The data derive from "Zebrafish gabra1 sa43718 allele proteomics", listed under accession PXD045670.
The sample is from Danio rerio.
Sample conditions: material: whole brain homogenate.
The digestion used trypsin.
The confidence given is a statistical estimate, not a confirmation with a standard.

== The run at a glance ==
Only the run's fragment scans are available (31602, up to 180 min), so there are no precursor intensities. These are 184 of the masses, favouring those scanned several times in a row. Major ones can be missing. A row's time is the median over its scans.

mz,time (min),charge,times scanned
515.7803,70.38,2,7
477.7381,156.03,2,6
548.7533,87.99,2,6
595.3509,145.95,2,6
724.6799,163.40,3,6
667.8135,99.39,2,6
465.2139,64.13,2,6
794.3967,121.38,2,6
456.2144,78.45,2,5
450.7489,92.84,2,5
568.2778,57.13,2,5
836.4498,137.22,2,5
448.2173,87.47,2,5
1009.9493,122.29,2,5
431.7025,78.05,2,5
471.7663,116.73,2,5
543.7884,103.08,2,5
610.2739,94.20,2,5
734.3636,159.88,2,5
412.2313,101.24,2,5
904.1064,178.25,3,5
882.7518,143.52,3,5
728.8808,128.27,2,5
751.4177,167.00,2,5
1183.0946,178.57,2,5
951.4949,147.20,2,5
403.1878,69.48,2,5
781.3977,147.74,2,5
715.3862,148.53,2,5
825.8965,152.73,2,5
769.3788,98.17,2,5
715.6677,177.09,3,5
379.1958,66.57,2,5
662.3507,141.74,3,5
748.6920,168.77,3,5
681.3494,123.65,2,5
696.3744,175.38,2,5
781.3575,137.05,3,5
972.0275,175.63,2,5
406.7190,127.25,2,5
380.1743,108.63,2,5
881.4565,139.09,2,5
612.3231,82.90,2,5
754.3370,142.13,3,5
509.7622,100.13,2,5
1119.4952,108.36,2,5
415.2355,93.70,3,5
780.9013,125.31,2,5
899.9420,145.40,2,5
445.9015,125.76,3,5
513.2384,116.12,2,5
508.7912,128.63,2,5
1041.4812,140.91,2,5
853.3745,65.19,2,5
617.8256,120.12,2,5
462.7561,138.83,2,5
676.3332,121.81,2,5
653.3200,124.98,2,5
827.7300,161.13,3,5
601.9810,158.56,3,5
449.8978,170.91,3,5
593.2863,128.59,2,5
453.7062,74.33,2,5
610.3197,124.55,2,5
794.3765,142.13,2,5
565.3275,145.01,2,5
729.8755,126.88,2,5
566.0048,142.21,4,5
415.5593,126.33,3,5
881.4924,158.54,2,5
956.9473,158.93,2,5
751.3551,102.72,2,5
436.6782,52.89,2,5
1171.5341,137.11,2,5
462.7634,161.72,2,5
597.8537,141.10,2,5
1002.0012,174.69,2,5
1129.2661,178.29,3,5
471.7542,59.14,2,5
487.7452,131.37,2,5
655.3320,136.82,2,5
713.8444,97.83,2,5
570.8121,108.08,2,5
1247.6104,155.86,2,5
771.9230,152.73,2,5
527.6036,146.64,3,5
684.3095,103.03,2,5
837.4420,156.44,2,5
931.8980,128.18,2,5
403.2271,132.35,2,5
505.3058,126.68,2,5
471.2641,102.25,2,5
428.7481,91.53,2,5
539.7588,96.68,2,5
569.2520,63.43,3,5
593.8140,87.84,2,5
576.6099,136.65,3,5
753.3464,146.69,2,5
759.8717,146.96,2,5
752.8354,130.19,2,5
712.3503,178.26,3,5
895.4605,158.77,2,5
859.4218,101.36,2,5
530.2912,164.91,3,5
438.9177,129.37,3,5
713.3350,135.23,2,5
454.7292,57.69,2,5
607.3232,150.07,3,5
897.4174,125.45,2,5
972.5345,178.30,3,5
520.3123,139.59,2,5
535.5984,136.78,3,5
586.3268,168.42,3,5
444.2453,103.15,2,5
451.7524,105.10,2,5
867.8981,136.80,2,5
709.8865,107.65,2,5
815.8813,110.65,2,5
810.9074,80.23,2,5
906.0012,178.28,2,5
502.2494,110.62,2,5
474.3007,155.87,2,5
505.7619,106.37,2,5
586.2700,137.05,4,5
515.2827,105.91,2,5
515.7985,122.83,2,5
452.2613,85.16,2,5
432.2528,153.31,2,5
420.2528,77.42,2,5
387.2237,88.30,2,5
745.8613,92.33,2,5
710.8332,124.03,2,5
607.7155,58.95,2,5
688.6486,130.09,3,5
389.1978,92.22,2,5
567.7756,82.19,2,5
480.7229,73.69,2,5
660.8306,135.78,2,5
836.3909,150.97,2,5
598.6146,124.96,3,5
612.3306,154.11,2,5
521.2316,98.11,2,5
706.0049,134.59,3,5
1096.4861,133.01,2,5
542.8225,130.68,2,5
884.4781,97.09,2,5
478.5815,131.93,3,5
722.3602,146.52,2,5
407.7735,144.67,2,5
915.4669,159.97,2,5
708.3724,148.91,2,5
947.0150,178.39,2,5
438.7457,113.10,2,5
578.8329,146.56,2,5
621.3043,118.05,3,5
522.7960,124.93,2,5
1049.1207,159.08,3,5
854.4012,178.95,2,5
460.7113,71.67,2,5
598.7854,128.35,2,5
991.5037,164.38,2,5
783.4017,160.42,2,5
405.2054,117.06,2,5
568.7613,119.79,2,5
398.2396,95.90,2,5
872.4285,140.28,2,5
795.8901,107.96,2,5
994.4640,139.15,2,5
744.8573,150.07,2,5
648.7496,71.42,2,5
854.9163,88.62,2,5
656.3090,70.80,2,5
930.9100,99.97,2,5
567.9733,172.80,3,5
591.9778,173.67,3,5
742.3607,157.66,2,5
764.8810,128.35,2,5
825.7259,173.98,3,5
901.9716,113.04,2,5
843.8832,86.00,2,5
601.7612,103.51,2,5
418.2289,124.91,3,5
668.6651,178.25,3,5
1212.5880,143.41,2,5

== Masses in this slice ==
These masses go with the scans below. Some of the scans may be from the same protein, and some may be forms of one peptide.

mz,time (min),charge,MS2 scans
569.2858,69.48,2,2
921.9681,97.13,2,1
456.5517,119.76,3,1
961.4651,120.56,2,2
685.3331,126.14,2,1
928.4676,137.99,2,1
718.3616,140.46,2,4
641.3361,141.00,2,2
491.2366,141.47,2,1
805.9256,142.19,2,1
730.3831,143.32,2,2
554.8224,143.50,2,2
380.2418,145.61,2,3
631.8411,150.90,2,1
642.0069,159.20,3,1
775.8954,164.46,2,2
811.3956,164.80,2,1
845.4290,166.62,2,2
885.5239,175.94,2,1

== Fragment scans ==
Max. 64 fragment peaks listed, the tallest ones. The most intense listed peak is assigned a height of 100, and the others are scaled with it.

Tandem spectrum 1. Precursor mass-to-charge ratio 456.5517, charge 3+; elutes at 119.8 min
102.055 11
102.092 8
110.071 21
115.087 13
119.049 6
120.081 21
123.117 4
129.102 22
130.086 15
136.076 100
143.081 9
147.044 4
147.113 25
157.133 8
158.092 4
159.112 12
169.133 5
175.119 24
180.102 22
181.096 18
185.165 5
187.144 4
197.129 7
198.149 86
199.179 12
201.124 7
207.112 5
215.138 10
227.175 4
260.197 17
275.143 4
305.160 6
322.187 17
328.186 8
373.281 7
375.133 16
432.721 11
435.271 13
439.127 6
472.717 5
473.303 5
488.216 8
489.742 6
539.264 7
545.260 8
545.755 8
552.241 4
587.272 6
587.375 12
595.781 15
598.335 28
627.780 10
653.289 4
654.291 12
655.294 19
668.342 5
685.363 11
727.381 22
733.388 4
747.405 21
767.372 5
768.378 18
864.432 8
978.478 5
Peaks accounted for: 175.119: y1; 322.187: y2; 435.271: y3; 598.335: y4; 727.381: y5; 864.432: y6; 432.721: y6^2; 978.478: y7; 489.742: y7^2; 627.780: y9^2; 158.092: y1-NH3; 305.160: y2-NH3; 545.260: y8-H2O^2; 545.755: y8-NH3^2; 595.781: y9-CH4SO^2; 197.129: b2-CH4SO; 102.055: imm E; 110.071: imm H; 120.081: imm F; 136.076: imm Y
What it could be:
1. LM(+15.99)ENHEYLFR: high, 99%
From: Titin isoform X1 (ttn.2, A0AC58GHF7)
Probably co-isolated: YC(+57.02)DVILK (2+), giving 147.113: y1; 260.197: y2; 373.281: y3; 439.127: b3; 587.375: y5; 747.405: y6

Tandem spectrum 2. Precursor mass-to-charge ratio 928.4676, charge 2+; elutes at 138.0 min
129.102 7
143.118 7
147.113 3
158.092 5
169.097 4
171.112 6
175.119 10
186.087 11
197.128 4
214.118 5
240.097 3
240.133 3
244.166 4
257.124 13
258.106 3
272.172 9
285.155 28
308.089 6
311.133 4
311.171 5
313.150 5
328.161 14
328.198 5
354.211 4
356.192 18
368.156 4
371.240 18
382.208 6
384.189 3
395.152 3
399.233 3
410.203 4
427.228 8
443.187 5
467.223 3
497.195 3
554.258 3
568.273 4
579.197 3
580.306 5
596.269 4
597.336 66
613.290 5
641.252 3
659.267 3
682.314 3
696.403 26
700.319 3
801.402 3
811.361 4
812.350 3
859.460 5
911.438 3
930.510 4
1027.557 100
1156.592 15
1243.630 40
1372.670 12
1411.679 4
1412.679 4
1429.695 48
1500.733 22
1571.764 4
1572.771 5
Peaks accounted for: 175.119: y1; 371.240: y3; 597.336: y5; 696.403: y6; 859.460: y7; 930.510: y8; 1027.557: y9; 1156.592: y10; 1243.630: y11; 1372.670: y12; 1429.695: y13; 1500.733: y14; 1571.764: y15; 171.112: b2; 285.155: b3; 356.192: b4; 427.228: b5; 613.290: b7; 700.319: b8; 158.092: y1-NH3; 354.211: y3-NH3; 580.306: y5-NH3; 1411.679: y13-H2O; 1412.679: y13-NH3; 410.203: b5-NH3; 467.223: b6-NH3; 596.269: b7-NH3; 682.314: b8-H2O; 811.361: b9-H2O; 143.118: a2; 328.198: a4; 399.233: a5; 169.097: PA internal; 186.087: NA internal; 197.128: VP internal; 214.118: VN internal; 240.097: AGE-H2O internal; 257.124: NAA internal; 258.106: AGE internal; 1572.771: y15 iso1
What it could be:
1. AVNAAGESEPAYVPEPVR: high, 99%
From: Titin isoform X1 (ttn.2, A0AC58GHF7)

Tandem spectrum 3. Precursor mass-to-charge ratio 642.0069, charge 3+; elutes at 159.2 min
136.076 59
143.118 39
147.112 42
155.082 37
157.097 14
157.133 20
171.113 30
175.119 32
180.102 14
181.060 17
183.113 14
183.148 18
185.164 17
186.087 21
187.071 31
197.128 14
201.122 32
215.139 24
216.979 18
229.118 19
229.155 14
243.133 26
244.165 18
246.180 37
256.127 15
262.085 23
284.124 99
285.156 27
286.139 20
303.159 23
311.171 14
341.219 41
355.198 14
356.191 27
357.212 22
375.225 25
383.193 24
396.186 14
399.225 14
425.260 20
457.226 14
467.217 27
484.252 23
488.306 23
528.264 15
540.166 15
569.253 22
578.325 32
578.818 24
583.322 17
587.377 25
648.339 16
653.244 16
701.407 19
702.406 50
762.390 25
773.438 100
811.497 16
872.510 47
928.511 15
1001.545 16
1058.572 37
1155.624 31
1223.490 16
Peaks accounted for: 147.112: y1; 246.180: y2; 375.225: y3; 488.306: y4; 587.377: y5; 702.406: y6; 773.438: y7; 872.510: y8; 1001.545: y9; 1058.572: y10; 1155.624: y11; 578.325: y11^2; 171.113: b2; 285.156: b3; 356.191: b4; 484.252: b6; 583.322: b7; 229.155: y2-NH3; 357.212: y3-H2O; 467.217: b6-NH3; 143.118: a2; 155.082: PG internal; 157.097: GV internal; 186.087: NA internal; 187.071: GE internal; 201.122: EV-CO internal; 215.139: IE-CO internal; 229.118: EV internal; 243.133: IE internal; 284.124: GEP internal; 286.139: VGE internal; 383.193: VGEP internal; 399.225: ADVI internal; 457.226: DVIE internal; 569.253: PGEVAD internal
What it could be:
1. AVNAAGVGEPGEVADVIEVK: high, 99%
From: Titin isoform X1 (ttn.2, A0AC58GHF7)

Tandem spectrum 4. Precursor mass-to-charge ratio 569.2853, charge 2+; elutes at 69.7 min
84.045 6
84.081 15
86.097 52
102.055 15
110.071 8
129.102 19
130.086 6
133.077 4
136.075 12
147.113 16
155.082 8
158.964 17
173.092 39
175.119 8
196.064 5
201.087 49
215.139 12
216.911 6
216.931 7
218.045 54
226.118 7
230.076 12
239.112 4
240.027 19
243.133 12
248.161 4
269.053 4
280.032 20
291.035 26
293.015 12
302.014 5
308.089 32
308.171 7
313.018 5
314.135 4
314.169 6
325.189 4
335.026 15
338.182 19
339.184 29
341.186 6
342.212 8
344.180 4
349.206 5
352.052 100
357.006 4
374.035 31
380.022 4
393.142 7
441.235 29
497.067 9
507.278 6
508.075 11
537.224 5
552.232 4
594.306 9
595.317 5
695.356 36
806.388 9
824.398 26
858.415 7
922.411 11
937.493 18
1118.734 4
Peaks accounted for: 147.113: y1; 248.161: y2; 349.206: y3; 507.278: y5; 594.306: y6; 695.356: y7; 824.398: y8; 937.493: y9; 201.087: b2; 314.169: b3; 129.102: y1-H2O; 130.086: y1-NH3; 339.184: y7-H2O^2; 806.388: y8-H2O; 173.092: a2; 344.180: IET internal; 84.045: imm E-H2O; 84.081: imm K-NH3; 86.097: imm L/I; 102.055: imm E
What it could be:
1. AEIETSGTTTK: high, 99%
From: Titin isoform X1 (ttn.2, A0AC58GHF7)

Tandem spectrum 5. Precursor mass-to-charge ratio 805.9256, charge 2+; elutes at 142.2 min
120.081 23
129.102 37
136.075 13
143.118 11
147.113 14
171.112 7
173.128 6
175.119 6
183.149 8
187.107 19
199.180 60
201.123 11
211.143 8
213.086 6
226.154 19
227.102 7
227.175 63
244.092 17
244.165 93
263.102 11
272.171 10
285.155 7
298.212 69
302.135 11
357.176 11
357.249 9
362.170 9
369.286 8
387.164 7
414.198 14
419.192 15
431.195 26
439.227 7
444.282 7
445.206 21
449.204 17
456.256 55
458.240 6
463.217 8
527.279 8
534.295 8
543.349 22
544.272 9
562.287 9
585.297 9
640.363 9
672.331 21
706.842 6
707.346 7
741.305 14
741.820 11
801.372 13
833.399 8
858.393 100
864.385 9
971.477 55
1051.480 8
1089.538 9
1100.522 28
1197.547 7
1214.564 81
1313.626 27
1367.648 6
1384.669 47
Peaks accounted for: 175.119: y1; 272.171: y2; 456.256: y4; 585.297: y5; 672.331: y6; 801.372: y7; 858.393: y8; 971.477: y9; 1100.522: y10; 1214.564: y11; 1313.626: y12; 1384.669: y13; 227.175: b2; 298.212: b3; 640.363: b6; 439.227: y4-NH3; 1367.648: y13-NH3; 199.180: a2; 143.118: AV-CO internal; 171.112: AV internal; 227.102: EP internal; 244.092: NE internal; 285.155: AVN internal; 357.176: NEI internal; 414.198: AVNE internal
What it could be:
1. IIAVNEIGESEPSPR: high, 99%
From: Titin isoform X1 (ttn.2, A0AC58GHF7)

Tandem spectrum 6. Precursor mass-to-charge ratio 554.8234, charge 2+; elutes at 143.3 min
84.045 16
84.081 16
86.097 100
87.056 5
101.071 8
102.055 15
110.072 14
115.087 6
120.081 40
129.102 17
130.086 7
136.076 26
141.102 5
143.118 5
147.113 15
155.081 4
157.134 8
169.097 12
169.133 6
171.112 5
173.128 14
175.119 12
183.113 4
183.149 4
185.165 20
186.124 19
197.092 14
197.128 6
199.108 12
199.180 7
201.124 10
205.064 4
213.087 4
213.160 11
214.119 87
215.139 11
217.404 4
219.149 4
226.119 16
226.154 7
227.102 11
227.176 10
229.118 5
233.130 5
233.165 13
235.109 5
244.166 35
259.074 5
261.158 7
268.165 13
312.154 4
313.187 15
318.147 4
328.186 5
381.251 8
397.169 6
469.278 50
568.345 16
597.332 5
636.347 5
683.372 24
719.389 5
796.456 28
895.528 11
Peaks accounted for: 147.113: y1; 244.166: y2; 469.278: y5; 568.345: y6; 683.372: y7; 796.456: y8; 895.528: y9; 214.119: b2; 313.187: b3; 129.102: y1-H2O; 130.086: y1-NH3; 226.154: y2-H2O; 197.092: b2-NH3; 186.124: a2; 141.102: AP-CO internal; 155.081: PG internal; 169.097: AP internal; 169.133: VP-CO internal; 185.165: VL-CO internal; 197.128: VP internal; 201.124: LD-CO internal; 213.160: VL internal; 226.119: PGA internal; 229.118: LD internal; 312.154: DVP internal; 328.186: VLD internal; 84.081: imm K-NH3; 86.097: imm L/I; 87.056: imm N
What it could be:
1. VNVLDVPGAPK: high, 99%
From: Titin isoform X1 (ttn.2, A0AC58GHF7)

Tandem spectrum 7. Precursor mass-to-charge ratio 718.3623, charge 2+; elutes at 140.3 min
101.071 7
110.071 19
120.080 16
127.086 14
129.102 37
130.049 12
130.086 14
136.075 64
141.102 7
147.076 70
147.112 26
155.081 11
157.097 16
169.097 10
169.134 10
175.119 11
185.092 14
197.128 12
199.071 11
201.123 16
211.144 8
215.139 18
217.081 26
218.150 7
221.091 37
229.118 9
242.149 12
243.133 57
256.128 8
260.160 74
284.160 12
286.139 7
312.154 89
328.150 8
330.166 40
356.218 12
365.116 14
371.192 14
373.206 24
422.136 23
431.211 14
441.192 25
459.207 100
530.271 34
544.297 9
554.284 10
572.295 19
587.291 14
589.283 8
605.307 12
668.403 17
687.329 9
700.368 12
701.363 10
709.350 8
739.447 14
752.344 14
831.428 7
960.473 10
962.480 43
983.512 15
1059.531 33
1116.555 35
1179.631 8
Peaks accounted for: 147.112: y1; 373.206: y3; 589.283: y5; 752.344: y6; 962.480: y8; 1059.531: y9; 530.271: y9^2; 1116.555: y10; 221.091: b2; 129.102: y1-H2O; 130.086: y1-NH3; 709.350: p-H2O^2; 687.329: PPLYSE internal; 136.075: imm Y
What it could be:
1. YGVGPPLYSEPEK: high, 99%
From: Titin isoform X1 (ttn.2, A0AC58GHF7)

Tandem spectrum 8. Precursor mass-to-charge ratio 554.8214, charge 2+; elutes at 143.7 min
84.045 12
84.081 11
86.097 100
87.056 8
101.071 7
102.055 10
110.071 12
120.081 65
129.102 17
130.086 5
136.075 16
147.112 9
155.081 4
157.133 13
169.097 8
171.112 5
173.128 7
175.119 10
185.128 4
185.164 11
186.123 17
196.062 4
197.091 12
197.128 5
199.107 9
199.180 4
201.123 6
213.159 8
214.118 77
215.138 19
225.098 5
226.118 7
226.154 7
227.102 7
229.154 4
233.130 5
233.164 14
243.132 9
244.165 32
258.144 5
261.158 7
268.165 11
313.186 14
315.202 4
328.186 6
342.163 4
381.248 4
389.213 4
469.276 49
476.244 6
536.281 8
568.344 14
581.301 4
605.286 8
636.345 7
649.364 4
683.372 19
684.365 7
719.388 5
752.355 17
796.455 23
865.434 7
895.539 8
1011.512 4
Same precursor as scan 6 and at about the same time. Recurring here: scan 6's b2, b3, y1, y2, y5, y6, y7 and y8.
Peaks accounted for: 147.112: y1; 244.165: y2; 315.202: y3; 469.276: y5; 568.344: y6; 683.372: y7; 796.455: y8; 214.118: b2; 313.186: b3; 129.102: y1-H2O; 130.086: y1-NH3; 226.154: y2-H2O; 197.091: b2-NH3; 186.123: a2; 155.081: PG internal; 169.097: AP internal; 185.164: VL-CO internal; 197.128: VP internal; 213.159: VL internal; 226.118: PGA internal; 328.186: VLD internal; 84.081: imm K-NH3; 86.097: imm L/I; 87.056: imm N
What it could be:
1. VNVLDVPGAPK: high, 99%
From: Titin isoform X1 (ttn.2, A0AC58GHF7)
Probably co-isolated: ELIFEETAR (2+), giving 175.119: y1; 243.132: b2; 476.244: y4; 605.286: y5; 752.355: y6; 865.434: y7

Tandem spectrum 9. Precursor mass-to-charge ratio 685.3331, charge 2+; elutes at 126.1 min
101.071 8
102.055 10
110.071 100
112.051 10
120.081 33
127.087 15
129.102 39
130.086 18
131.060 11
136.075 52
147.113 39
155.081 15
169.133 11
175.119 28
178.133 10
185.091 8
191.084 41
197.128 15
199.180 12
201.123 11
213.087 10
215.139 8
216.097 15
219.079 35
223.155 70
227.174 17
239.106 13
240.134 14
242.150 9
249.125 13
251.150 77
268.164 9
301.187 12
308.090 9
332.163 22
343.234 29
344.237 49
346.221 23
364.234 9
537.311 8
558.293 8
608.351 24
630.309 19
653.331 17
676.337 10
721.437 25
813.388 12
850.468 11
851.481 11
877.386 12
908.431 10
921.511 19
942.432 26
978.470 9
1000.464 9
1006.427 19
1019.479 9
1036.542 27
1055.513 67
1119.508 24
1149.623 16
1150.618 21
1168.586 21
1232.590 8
Peaks accounted for: 175.119: y1; 877.386: y7; 1006.427: y8; 1119.508: y9; 1232.590: y10; 251.150: b2; 364.234: b3; 813.388: y7-CH4SO; 942.432: y8-CH4SO; 1055.513: y9-CH4SO; 346.221: b3-H2O; 223.155: a2; 653.331: p-CH4SO^2; 102.055: imm E; 110.071: imm H; 120.081: imm F; 136.075: imm Y
What it could be:
1. HLIEGTSYM(+15.99)FR: high, 99%
From: Titin isoform X1 (ttn.2, A0AC58GHF7)

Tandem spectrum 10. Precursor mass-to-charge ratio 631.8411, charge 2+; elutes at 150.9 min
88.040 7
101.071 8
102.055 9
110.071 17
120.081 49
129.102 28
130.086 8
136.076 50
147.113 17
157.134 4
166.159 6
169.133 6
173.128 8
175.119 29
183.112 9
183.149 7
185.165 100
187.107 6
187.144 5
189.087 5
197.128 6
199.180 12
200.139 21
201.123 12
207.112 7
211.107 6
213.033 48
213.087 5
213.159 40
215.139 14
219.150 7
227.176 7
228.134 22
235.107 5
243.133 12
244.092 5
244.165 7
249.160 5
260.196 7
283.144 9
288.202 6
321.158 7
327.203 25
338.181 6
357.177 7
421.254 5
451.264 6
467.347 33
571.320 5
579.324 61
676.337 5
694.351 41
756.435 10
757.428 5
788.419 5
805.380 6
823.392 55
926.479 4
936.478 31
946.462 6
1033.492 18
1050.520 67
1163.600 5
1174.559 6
Peaks accounted for: 175.119: y1; 338.181: y2; 451.264: y3; 579.324: y5; 694.351: y6; 823.392: y7; 936.478: y8; 1050.520: y9; 1163.600: y10; 213.159: b2; 327.203: b3; 321.158: y2-NH3; 676.337: y6-H2O; 805.380: y7-H2O; 1033.492: y9-NH3; 185.165: a2; 200.139: IN-CO internal; 215.139: LE-CO internal; 228.134: IN internal; 243.133: LE internal; 244.092: DGA internal; 357.177: NLE internal; 88.040: imm D; 102.055: imm E; 136.076: imm Y
What it could be:
1. VINLEDGALYR: high, 99%
From: Titin isoform X1 (ttn.2, A0AC58GHF7)

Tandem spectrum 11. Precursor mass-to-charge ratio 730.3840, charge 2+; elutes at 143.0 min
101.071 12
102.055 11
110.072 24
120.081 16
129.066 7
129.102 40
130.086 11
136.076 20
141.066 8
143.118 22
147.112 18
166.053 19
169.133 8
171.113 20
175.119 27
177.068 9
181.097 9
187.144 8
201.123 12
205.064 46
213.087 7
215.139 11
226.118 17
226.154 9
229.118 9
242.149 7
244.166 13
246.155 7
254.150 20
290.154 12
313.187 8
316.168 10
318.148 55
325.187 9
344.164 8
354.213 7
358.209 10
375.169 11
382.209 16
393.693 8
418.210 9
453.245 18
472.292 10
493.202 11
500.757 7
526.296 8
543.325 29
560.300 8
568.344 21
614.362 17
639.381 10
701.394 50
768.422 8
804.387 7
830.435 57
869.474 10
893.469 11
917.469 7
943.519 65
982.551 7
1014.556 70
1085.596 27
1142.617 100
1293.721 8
Peaks accounted for: 175.119: y1; 246.155: y2; 543.325: y5; 614.362: y6; 701.394: y7; 830.435: y8; 943.519: y9; 1014.556: y10; 1085.596: y11; 1142.617: y12; 205.064: b2; 318.148: b3; 375.169: b4; 526.296: y5-NH3; 141.066: b2-CH4SO; 254.150: b3-CH4SO; 382.209: b5-CH4SO; 453.245: b6-CH4SO; 177.068: a2; 290.154: a3; 101.071: GA-CO internal; 129.066: GA internal; 143.118: GI-CO internal; 171.113: GI internal; 201.123: TV internal; 242.149: IGA internal; 313.187: IGAA internal; 102.055: imm E
What it could be:
1. M(+15.99)GIGAALESAPTVAR: high, 99%
From: Titin isoform X1 (ttn.2, A0AC58GHF7)

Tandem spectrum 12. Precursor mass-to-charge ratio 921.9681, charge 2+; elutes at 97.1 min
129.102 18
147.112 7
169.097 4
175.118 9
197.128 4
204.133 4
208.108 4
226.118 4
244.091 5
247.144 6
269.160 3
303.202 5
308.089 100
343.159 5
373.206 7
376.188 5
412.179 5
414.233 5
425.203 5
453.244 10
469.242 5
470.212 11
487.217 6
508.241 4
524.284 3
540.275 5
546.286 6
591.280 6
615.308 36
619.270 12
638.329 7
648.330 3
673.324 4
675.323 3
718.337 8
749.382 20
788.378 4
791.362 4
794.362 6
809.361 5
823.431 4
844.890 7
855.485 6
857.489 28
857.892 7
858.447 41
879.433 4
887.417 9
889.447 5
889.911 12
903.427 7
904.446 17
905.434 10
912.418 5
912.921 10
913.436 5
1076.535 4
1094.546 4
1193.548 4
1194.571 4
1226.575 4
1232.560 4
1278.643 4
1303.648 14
Peaks accounted for: 147.112: y1; 425.203: y3; 749.382: y6; 546.286: y9^2; 1303.648: y11; 169.097: b2; 412.179: b4; 540.275: b5; 1094.546: b10; 129.102: y1-H2O; 1076.535: b10-H2O; 269.160: a3; 913.436: p-NH3^2
What it could be:
1. APQDKPDDKVPVQYDK: fairly high, 90%
From: Titin isoform X1 (ttn.2, A0AC58GHF7)

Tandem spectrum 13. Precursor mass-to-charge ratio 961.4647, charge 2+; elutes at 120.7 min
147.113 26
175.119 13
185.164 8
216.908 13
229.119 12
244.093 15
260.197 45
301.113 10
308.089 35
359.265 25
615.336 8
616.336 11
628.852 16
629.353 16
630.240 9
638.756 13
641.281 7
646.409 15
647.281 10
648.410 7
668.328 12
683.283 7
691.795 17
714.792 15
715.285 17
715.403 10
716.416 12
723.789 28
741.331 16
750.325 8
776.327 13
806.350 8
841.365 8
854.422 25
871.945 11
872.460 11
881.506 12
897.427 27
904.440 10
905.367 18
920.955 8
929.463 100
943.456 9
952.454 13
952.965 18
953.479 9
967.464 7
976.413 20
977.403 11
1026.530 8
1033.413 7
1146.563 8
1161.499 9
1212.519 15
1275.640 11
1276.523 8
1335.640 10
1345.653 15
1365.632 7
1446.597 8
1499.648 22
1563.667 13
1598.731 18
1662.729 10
Peaks accounted for: 147.113: y1; 260.197: y2; 359.265: y3; 646.409: y6; 1275.640: y12; 647.281: b5; 776.327: b6; 905.367: b7; 976.413: b8; 1033.413: b9; 1161.499: b10; 1276.523: b11; 638.756: b11^2; 1563.667: b14; 1662.729: b15; 872.460: y8-NH3; 841.365: b7-CH4SO; 1212.519: b11-CH4SO; 630.240: b11-NH3^2; 1446.597: b13-H2O; 723.789: b13-H2O^2; 1598.731: b15-CH4SO; 929.463: p-CH4SO^2; 952.454: p-H2O^2; 952.965: p-NH3^2; 301.113: GQD internal
What it could be:
1. DRM(+15.99)EVEEAGQDSTVVIK: high, 99%
From: Titin isoform X1 (ttn.2, A0AC58GHF7)

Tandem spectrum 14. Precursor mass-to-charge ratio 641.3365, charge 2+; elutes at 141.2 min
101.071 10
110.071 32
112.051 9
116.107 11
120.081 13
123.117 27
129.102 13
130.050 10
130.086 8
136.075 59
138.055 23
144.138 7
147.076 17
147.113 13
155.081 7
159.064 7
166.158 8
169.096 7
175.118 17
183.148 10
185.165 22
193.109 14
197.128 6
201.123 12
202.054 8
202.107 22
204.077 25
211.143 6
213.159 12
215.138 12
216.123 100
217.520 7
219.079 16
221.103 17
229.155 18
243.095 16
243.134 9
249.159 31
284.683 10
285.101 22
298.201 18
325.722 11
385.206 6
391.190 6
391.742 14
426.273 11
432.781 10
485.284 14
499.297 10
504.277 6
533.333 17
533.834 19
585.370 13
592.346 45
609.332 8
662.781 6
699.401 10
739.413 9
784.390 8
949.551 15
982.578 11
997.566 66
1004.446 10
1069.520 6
Peaks accounted for: 147.113: y1; 592.346: y6; 739.413: y7; 949.551: y9; 219.079: b2; 129.102: y1-H2O; 130.086: y1-NH3; 155.081: b2-CH4SO; 609.332: p-CH4SO^2; 120.081: imm F
What it could be:
1. AM(+15.99)NPLFPPGPPK: fairly high, 90%
From: Titin isoform X1 (ttn.2, A0AC58GHF7)

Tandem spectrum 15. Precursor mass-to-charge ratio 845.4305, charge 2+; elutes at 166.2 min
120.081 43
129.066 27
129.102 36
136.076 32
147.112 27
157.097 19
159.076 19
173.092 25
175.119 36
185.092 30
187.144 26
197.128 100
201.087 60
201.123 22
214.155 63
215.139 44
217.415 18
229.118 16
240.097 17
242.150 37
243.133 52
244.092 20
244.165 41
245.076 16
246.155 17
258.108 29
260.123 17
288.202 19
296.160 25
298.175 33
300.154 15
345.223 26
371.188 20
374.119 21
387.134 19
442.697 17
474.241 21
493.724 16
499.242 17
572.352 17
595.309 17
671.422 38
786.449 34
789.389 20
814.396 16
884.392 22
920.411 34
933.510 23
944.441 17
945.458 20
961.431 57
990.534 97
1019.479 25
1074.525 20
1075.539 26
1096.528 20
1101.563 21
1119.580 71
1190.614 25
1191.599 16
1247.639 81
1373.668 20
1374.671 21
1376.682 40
Peaks accounted for: 175.119: y1; 246.155: y2; 345.223: y3; 572.352: y5; 671.422: y6; 786.449: y7; 933.510: y8; 990.534: y9; 1119.580: y10; 1190.614: y11; 1247.639: y12; 1376.682: y13; 201.087: b2; 1101.563: y10-H2O; 296.160: b3-H2O; 173.092: a2; 240.097: EGA-H2O internal; 258.108: EGA internal; 300.154: LEG internal; 120.081: imm F
What it could be:
1. EALEGAEGFDVNIVAR: high, 99%
From: Titin isoform X1 (ttn.2, A0AC58GHF7)

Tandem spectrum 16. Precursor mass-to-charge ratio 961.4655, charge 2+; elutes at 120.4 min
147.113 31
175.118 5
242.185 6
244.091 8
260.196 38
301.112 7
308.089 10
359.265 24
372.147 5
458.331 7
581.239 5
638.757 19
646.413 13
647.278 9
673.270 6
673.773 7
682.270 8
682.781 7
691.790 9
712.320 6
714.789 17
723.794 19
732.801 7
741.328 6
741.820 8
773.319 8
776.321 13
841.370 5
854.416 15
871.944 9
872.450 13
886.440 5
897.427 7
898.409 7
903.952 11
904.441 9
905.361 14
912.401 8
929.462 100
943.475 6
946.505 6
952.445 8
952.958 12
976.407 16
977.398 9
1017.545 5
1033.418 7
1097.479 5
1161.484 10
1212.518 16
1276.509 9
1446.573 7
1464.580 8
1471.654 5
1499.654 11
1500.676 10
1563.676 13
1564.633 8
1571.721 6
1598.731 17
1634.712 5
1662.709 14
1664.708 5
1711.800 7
Same precursor as scan 13 and at about the same time. The peaks in common include that scan's b11, b11^2, b14, b15, y1, y2, y3 and y6.
Peaks accounted for: 147.113: y1; 260.196: y2; 359.265: y3; 458.331: y4; 646.413: y6; 946.505: y9; 1017.545: y10; 903.952: y16^2; 647.278: b5; 776.321: b6; 905.361: b7; 976.407: b8; 1033.418: b9; 1161.484: b10; 581.239: b10^2; 1276.509: b11; 638.757: b11^2; 682.270: b12^2; 1464.580: b13; 732.801: b13^2; 1563.676: b14; 1662.709: b15; 242.185: y2-H2O; 871.944: y16-CH4SO^2; 712.320: b6-CH4SO; 841.370: b7-CH4SO; 912.401: b8-CH4SO; 1097.479: b10-CH4SO; 673.270: b12-H2O^2; 673.773: b12-NH3^2; 1446.573: b13-H2O; 723.794: b13-H2O^2; 1499.654: b14-CH4SO; 773.319: b14-H2O^2; 1598.731: b15-CH4SO; 1711.800: b16-CH4SO; 929.462: p-CH4SO^2; 952.445: p-H2O^2; 952.958: p-NH3^2; 244.091: QD internal; 301.112: GQD internal; 372.147: AGQD internal; 872.450: y16-CH4SO^2 iso1
What it could be:
1. DRM(+15.99)EVEEAGQDSTVVIK: high, 99%
From: Titin isoform X1 (ttn.2, A0AC58GHF7)

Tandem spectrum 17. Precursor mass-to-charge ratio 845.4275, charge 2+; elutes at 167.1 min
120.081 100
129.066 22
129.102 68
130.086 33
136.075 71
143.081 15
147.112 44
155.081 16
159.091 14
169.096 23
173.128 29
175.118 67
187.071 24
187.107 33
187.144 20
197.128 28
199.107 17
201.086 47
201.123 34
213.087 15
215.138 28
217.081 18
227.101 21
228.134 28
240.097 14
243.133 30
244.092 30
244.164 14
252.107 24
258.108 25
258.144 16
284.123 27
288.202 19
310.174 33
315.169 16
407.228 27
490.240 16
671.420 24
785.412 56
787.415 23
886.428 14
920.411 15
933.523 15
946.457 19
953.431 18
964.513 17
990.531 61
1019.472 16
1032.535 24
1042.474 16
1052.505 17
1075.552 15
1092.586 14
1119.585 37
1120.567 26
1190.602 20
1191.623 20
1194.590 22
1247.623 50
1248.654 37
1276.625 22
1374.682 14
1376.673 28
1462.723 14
Same precursor as scan 15. The peaks in common include scan 15's y1, y6, y8, y9, y10, y11, y12 and y13.
Peaks accounted for: 175.118: y1; 671.420: y6; 933.523: y8; 990.531: y9; 1119.585: y10; 1190.602: y11; 1247.623: y12; 1376.673: y13; 201.086: b2; 240.097: EGA-H2O internal; 258.108: EGA internal; 120.081: imm F
What it could be:
1. EALEGAEGFDVNIVAR: high, 99%
From: Titin isoform X1 (ttn.2, A0AC58GHF7)

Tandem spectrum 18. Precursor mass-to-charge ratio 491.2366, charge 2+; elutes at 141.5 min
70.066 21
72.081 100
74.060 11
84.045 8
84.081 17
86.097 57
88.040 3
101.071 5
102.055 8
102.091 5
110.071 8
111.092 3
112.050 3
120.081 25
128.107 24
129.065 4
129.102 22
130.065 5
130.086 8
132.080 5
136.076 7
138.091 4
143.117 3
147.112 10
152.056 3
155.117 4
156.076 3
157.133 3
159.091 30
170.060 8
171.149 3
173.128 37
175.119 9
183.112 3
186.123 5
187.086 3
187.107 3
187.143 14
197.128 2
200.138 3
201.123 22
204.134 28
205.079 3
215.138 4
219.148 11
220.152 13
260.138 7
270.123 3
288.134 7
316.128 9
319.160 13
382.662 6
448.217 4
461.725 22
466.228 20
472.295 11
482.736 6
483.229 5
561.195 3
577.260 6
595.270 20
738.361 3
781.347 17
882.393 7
Peaks accounted for: 147.112: y1; 204.134: y2; 319.160: y3; 466.228: y4; 595.270: y5; 781.347: y6; 882.393: y7; 201.123: b2; 129.102: y1-H2O; 130.086: y1-NH3; 186.123: y2-H2O; 187.107: y2-NH3; 448.217: y4-H2O; 577.260: y5-H2O; 382.662: y6-NH3^2; 183.112: b2-H2O; 173.128: a2; 260.138: TW-CO internal; 270.123: TW-H2O internal; 288.134: TW internal; 316.128: WE internal; 72.081: imm V; 74.060: imm T; 84.045: imm E-H2O; 84.081: imm K-NH3; 88.040: imm D; 102.055: imm E; 120.081: imm F; 159.091: imm W
What it could be:
1. VTWEFDGK: high, 99%
From: Titin isoform X1 (ttn.2, A0AC58GHF7)

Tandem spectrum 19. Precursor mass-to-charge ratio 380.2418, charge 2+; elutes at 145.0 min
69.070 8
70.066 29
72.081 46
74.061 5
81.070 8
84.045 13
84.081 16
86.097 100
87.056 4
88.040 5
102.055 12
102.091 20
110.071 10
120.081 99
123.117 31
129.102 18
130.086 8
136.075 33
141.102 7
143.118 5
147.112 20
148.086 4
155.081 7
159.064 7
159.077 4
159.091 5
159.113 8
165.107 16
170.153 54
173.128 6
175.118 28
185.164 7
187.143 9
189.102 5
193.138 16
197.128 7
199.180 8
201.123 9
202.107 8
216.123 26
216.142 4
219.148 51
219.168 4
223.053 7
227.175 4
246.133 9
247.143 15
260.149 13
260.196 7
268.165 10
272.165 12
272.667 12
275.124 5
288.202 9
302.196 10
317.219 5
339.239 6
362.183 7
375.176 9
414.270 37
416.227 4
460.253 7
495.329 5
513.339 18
Peaks accounted for: 147.112: y1; 260.196: y2; 317.219: y3; 414.270: y4; 513.339: y5; 247.143: b2; 129.102: y1-H2O; 130.086: y1-NH3; 219.148: a2; 155.081: PG internal; 197.128: VP internal; 268.165: PGL internal; 70.066: imm P; 72.081: imm V; 84.081: imm K-NH3; 86.097: imm L/I; 120.081: imm F
What it could be:
1. FVVPGLK: high, 99%
From: Titin isoform X1 (ttn.2, A0AC58GHF7)

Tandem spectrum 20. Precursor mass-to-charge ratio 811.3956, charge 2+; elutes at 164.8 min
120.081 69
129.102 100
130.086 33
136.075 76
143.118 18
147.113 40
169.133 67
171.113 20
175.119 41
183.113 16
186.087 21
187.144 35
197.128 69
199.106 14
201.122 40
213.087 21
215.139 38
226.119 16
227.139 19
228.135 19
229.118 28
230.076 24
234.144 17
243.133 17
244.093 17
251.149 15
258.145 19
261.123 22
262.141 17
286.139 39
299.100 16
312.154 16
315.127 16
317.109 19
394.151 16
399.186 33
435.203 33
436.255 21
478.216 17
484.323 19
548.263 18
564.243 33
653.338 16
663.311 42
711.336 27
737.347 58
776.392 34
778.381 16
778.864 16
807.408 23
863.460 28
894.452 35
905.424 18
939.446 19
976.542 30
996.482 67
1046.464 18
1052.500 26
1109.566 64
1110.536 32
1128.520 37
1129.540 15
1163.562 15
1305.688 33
Peaks accounted for: 147.113: y1; 435.203: y3; 564.243: y4; 663.311: y5; 776.392: y6; 939.446: y7; 996.482: y8; 1109.566: y9; 1305.688: y11; 653.338: y11^2; 230.076: b3; 317.109: b4; 129.102: y1-H2O; 130.086: y1-NH3; 258.145: y2-NH3; 299.100: b4-H2O; 136.075: imm Y
What it could be:
1. DGGSPVLGYIVEC(+57.02)QK: high, 99%
From: Titin isoform X1 (ttn.2, A0AC58GHF7)

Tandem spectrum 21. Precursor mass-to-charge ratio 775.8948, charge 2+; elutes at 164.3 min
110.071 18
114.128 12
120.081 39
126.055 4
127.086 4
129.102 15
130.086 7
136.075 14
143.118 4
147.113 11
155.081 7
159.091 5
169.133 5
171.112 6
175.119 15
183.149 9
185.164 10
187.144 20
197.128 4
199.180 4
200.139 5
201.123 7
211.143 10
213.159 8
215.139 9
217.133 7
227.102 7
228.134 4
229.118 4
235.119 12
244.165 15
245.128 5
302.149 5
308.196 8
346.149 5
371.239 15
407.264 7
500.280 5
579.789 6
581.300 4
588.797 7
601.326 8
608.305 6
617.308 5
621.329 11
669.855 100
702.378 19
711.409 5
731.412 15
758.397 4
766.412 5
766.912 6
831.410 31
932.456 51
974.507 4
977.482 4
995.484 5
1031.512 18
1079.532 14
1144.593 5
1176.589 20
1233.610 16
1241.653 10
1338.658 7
Peaks accounted for: 175.119: y1; 371.239: y3; 500.280: y4; 601.326: y5; 702.378: y6; 831.410: y7; 932.456: y8; 1079.532: y9; 1176.589: y10; 588.797: y10^2; 1233.610: y11; 617.308: y11^2; 171.112: b2; 579.789: y10-H2O^2; 608.305: y11-H2O^2; 143.118: a2; 302.149: FGP internal; 120.081: imm F
What it could be:
1. LGFGPFTETTEPVR: high, 99%
From: Titin isoform X1 (ttn.2, A0AC58GHF7)
Probably co-isolated: IVPPIVTGPPEFER (2+), giving 213.159: b2; 407.264: b4; 1031.512: y9; 1144.593: y10; 1241.653: y11

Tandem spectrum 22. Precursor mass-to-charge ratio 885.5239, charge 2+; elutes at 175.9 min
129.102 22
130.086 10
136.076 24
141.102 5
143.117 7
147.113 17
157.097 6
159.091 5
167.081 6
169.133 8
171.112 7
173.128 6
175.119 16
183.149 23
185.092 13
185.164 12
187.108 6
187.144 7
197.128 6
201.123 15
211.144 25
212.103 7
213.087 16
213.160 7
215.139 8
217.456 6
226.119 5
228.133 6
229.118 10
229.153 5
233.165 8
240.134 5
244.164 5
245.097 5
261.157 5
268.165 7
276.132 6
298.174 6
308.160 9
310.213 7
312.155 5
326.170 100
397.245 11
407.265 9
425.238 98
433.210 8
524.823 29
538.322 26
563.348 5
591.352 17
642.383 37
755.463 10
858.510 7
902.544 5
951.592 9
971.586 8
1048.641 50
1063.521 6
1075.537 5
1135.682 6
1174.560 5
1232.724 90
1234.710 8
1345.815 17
Peaks accounted for: 147.113: y1; 642.383: y6; 755.463: y7; 951.592: y9; 1048.641: y10; 524.823: y10^2; 1135.682: y11; 1232.724: y12; 1345.815: y13; 213.087: b2; 326.170: b3; 425.238: b4; 538.322: b5; 129.102: y1-H2O; 130.086: y1-NH3; 308.160: b3-H2O; 185.092: a2; 298.174: a3; 397.245: a4; 143.117: VA-CO internal; 169.133: PV-CO internal; 171.112: VA internal; 183.149: PI-CO internal; 185.164: IV-CO internal; 197.128: PV internal; 201.123: ID-CO internal; 211.144: PI internal; 213.160: IV internal; 229.118: ID internal; 268.165: PVA internal; 310.213: PIV internal; 407.265: PPVL internal; 591.352: PSPPVL internal
What it could be:
1. DPIVIPSPPVLPVAIDK: high, 99%
From: Titin isoform X1 (ttn.2, A0AC58GHF7)

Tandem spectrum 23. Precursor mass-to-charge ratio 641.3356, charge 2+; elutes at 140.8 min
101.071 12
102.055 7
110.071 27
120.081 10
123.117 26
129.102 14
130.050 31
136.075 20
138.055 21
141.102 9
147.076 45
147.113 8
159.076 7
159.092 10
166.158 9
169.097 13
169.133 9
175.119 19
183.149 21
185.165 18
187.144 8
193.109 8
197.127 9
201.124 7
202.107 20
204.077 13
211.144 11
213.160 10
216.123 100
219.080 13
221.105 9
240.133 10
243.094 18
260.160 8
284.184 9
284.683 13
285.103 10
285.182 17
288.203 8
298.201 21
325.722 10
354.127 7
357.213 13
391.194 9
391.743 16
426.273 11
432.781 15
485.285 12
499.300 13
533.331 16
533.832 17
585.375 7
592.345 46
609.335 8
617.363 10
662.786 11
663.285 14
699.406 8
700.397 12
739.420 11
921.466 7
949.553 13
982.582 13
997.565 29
Same precursor as scan 14 and at about the same time. Recurring here: scan 14's b2, y1, y6, y7 and y9.
Peaks accounted for: 147.113: y1; 592.345: y6; 739.420: y7; 949.553: y9; 219.080: b2; 129.102: y1-H2O; 609.335: p-CH4SO^2; 120.081: imm F
What it could be:
1. AM(+15.99)NPLFPPGPPK: fairly high, 90%
From: Titin isoform X1 (ttn.2, A0AC58GHF7)

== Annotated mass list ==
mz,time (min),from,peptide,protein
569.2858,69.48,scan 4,AEIETSGTTTK,ttn.2
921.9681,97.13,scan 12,APQDKPDDKVPVQYDK,ttn.2
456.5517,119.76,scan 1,LM(+15.99)ENHEYLFR,ttn.2
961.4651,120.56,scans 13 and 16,DRM(+15.99)EVEEAGQDSTVVIK,ttn.2
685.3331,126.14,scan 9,HLIEGTSYM(+15.99)FR,ttn.2
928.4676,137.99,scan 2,AVNAAGESEPAYVPEPVR,ttn.2
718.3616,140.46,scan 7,YGVGPPLYSEPEK,ttn.2
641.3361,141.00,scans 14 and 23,AM(+15.99)NPLFPPGPPK,ttn.2
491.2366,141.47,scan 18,VTWEFDGK,ttn.2
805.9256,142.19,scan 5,IIAVNEIGESEPSPR,ttn.2
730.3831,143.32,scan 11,M(+15.99)GIGAALESAPTVAR,ttn.2
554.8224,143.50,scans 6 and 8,VNVLDVPGAPK,ttn.2
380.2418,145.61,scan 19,FVVPGLK,ttn.2
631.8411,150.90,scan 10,VINLEDGALYR,ttn.2
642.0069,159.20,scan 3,AVNAAGVGEPGEVADVIEVK,ttn.2
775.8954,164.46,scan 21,LGFGPFTETTEPVR,ttn.2
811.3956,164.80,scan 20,DGGSPVLGYIVEC(+57.02)QK,ttn.2
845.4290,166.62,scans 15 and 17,EALEGAEGFDVNIVAR,ttn.2
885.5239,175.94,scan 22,DPIVIPSPPVLPVAIDK,ttn.2

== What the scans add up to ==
- Scans 1, 2, 3, 4, 5, 6, 7, 8, 9, 10, 11, 12, 13, 14, 15, 16, 17, 18, 19, 20, 21, 22 and 23: 19 peptides of Titin isoform X1 (ttn.2, A0AC58GHF7). These scans cover residues 13841-13857, 14477-14491, 14538-14545, 14602-14612, 14687-14700, 14820-14835, 14849-14864, 14993-15005, 15176-15182, 15193-15212, 15805-15821, 15873-15883, 15888-15905, 15960-15970, 16069-16079, 16100-16111, 16381-16395, 16527-16541 and 16760-16769 of its 31820 residues.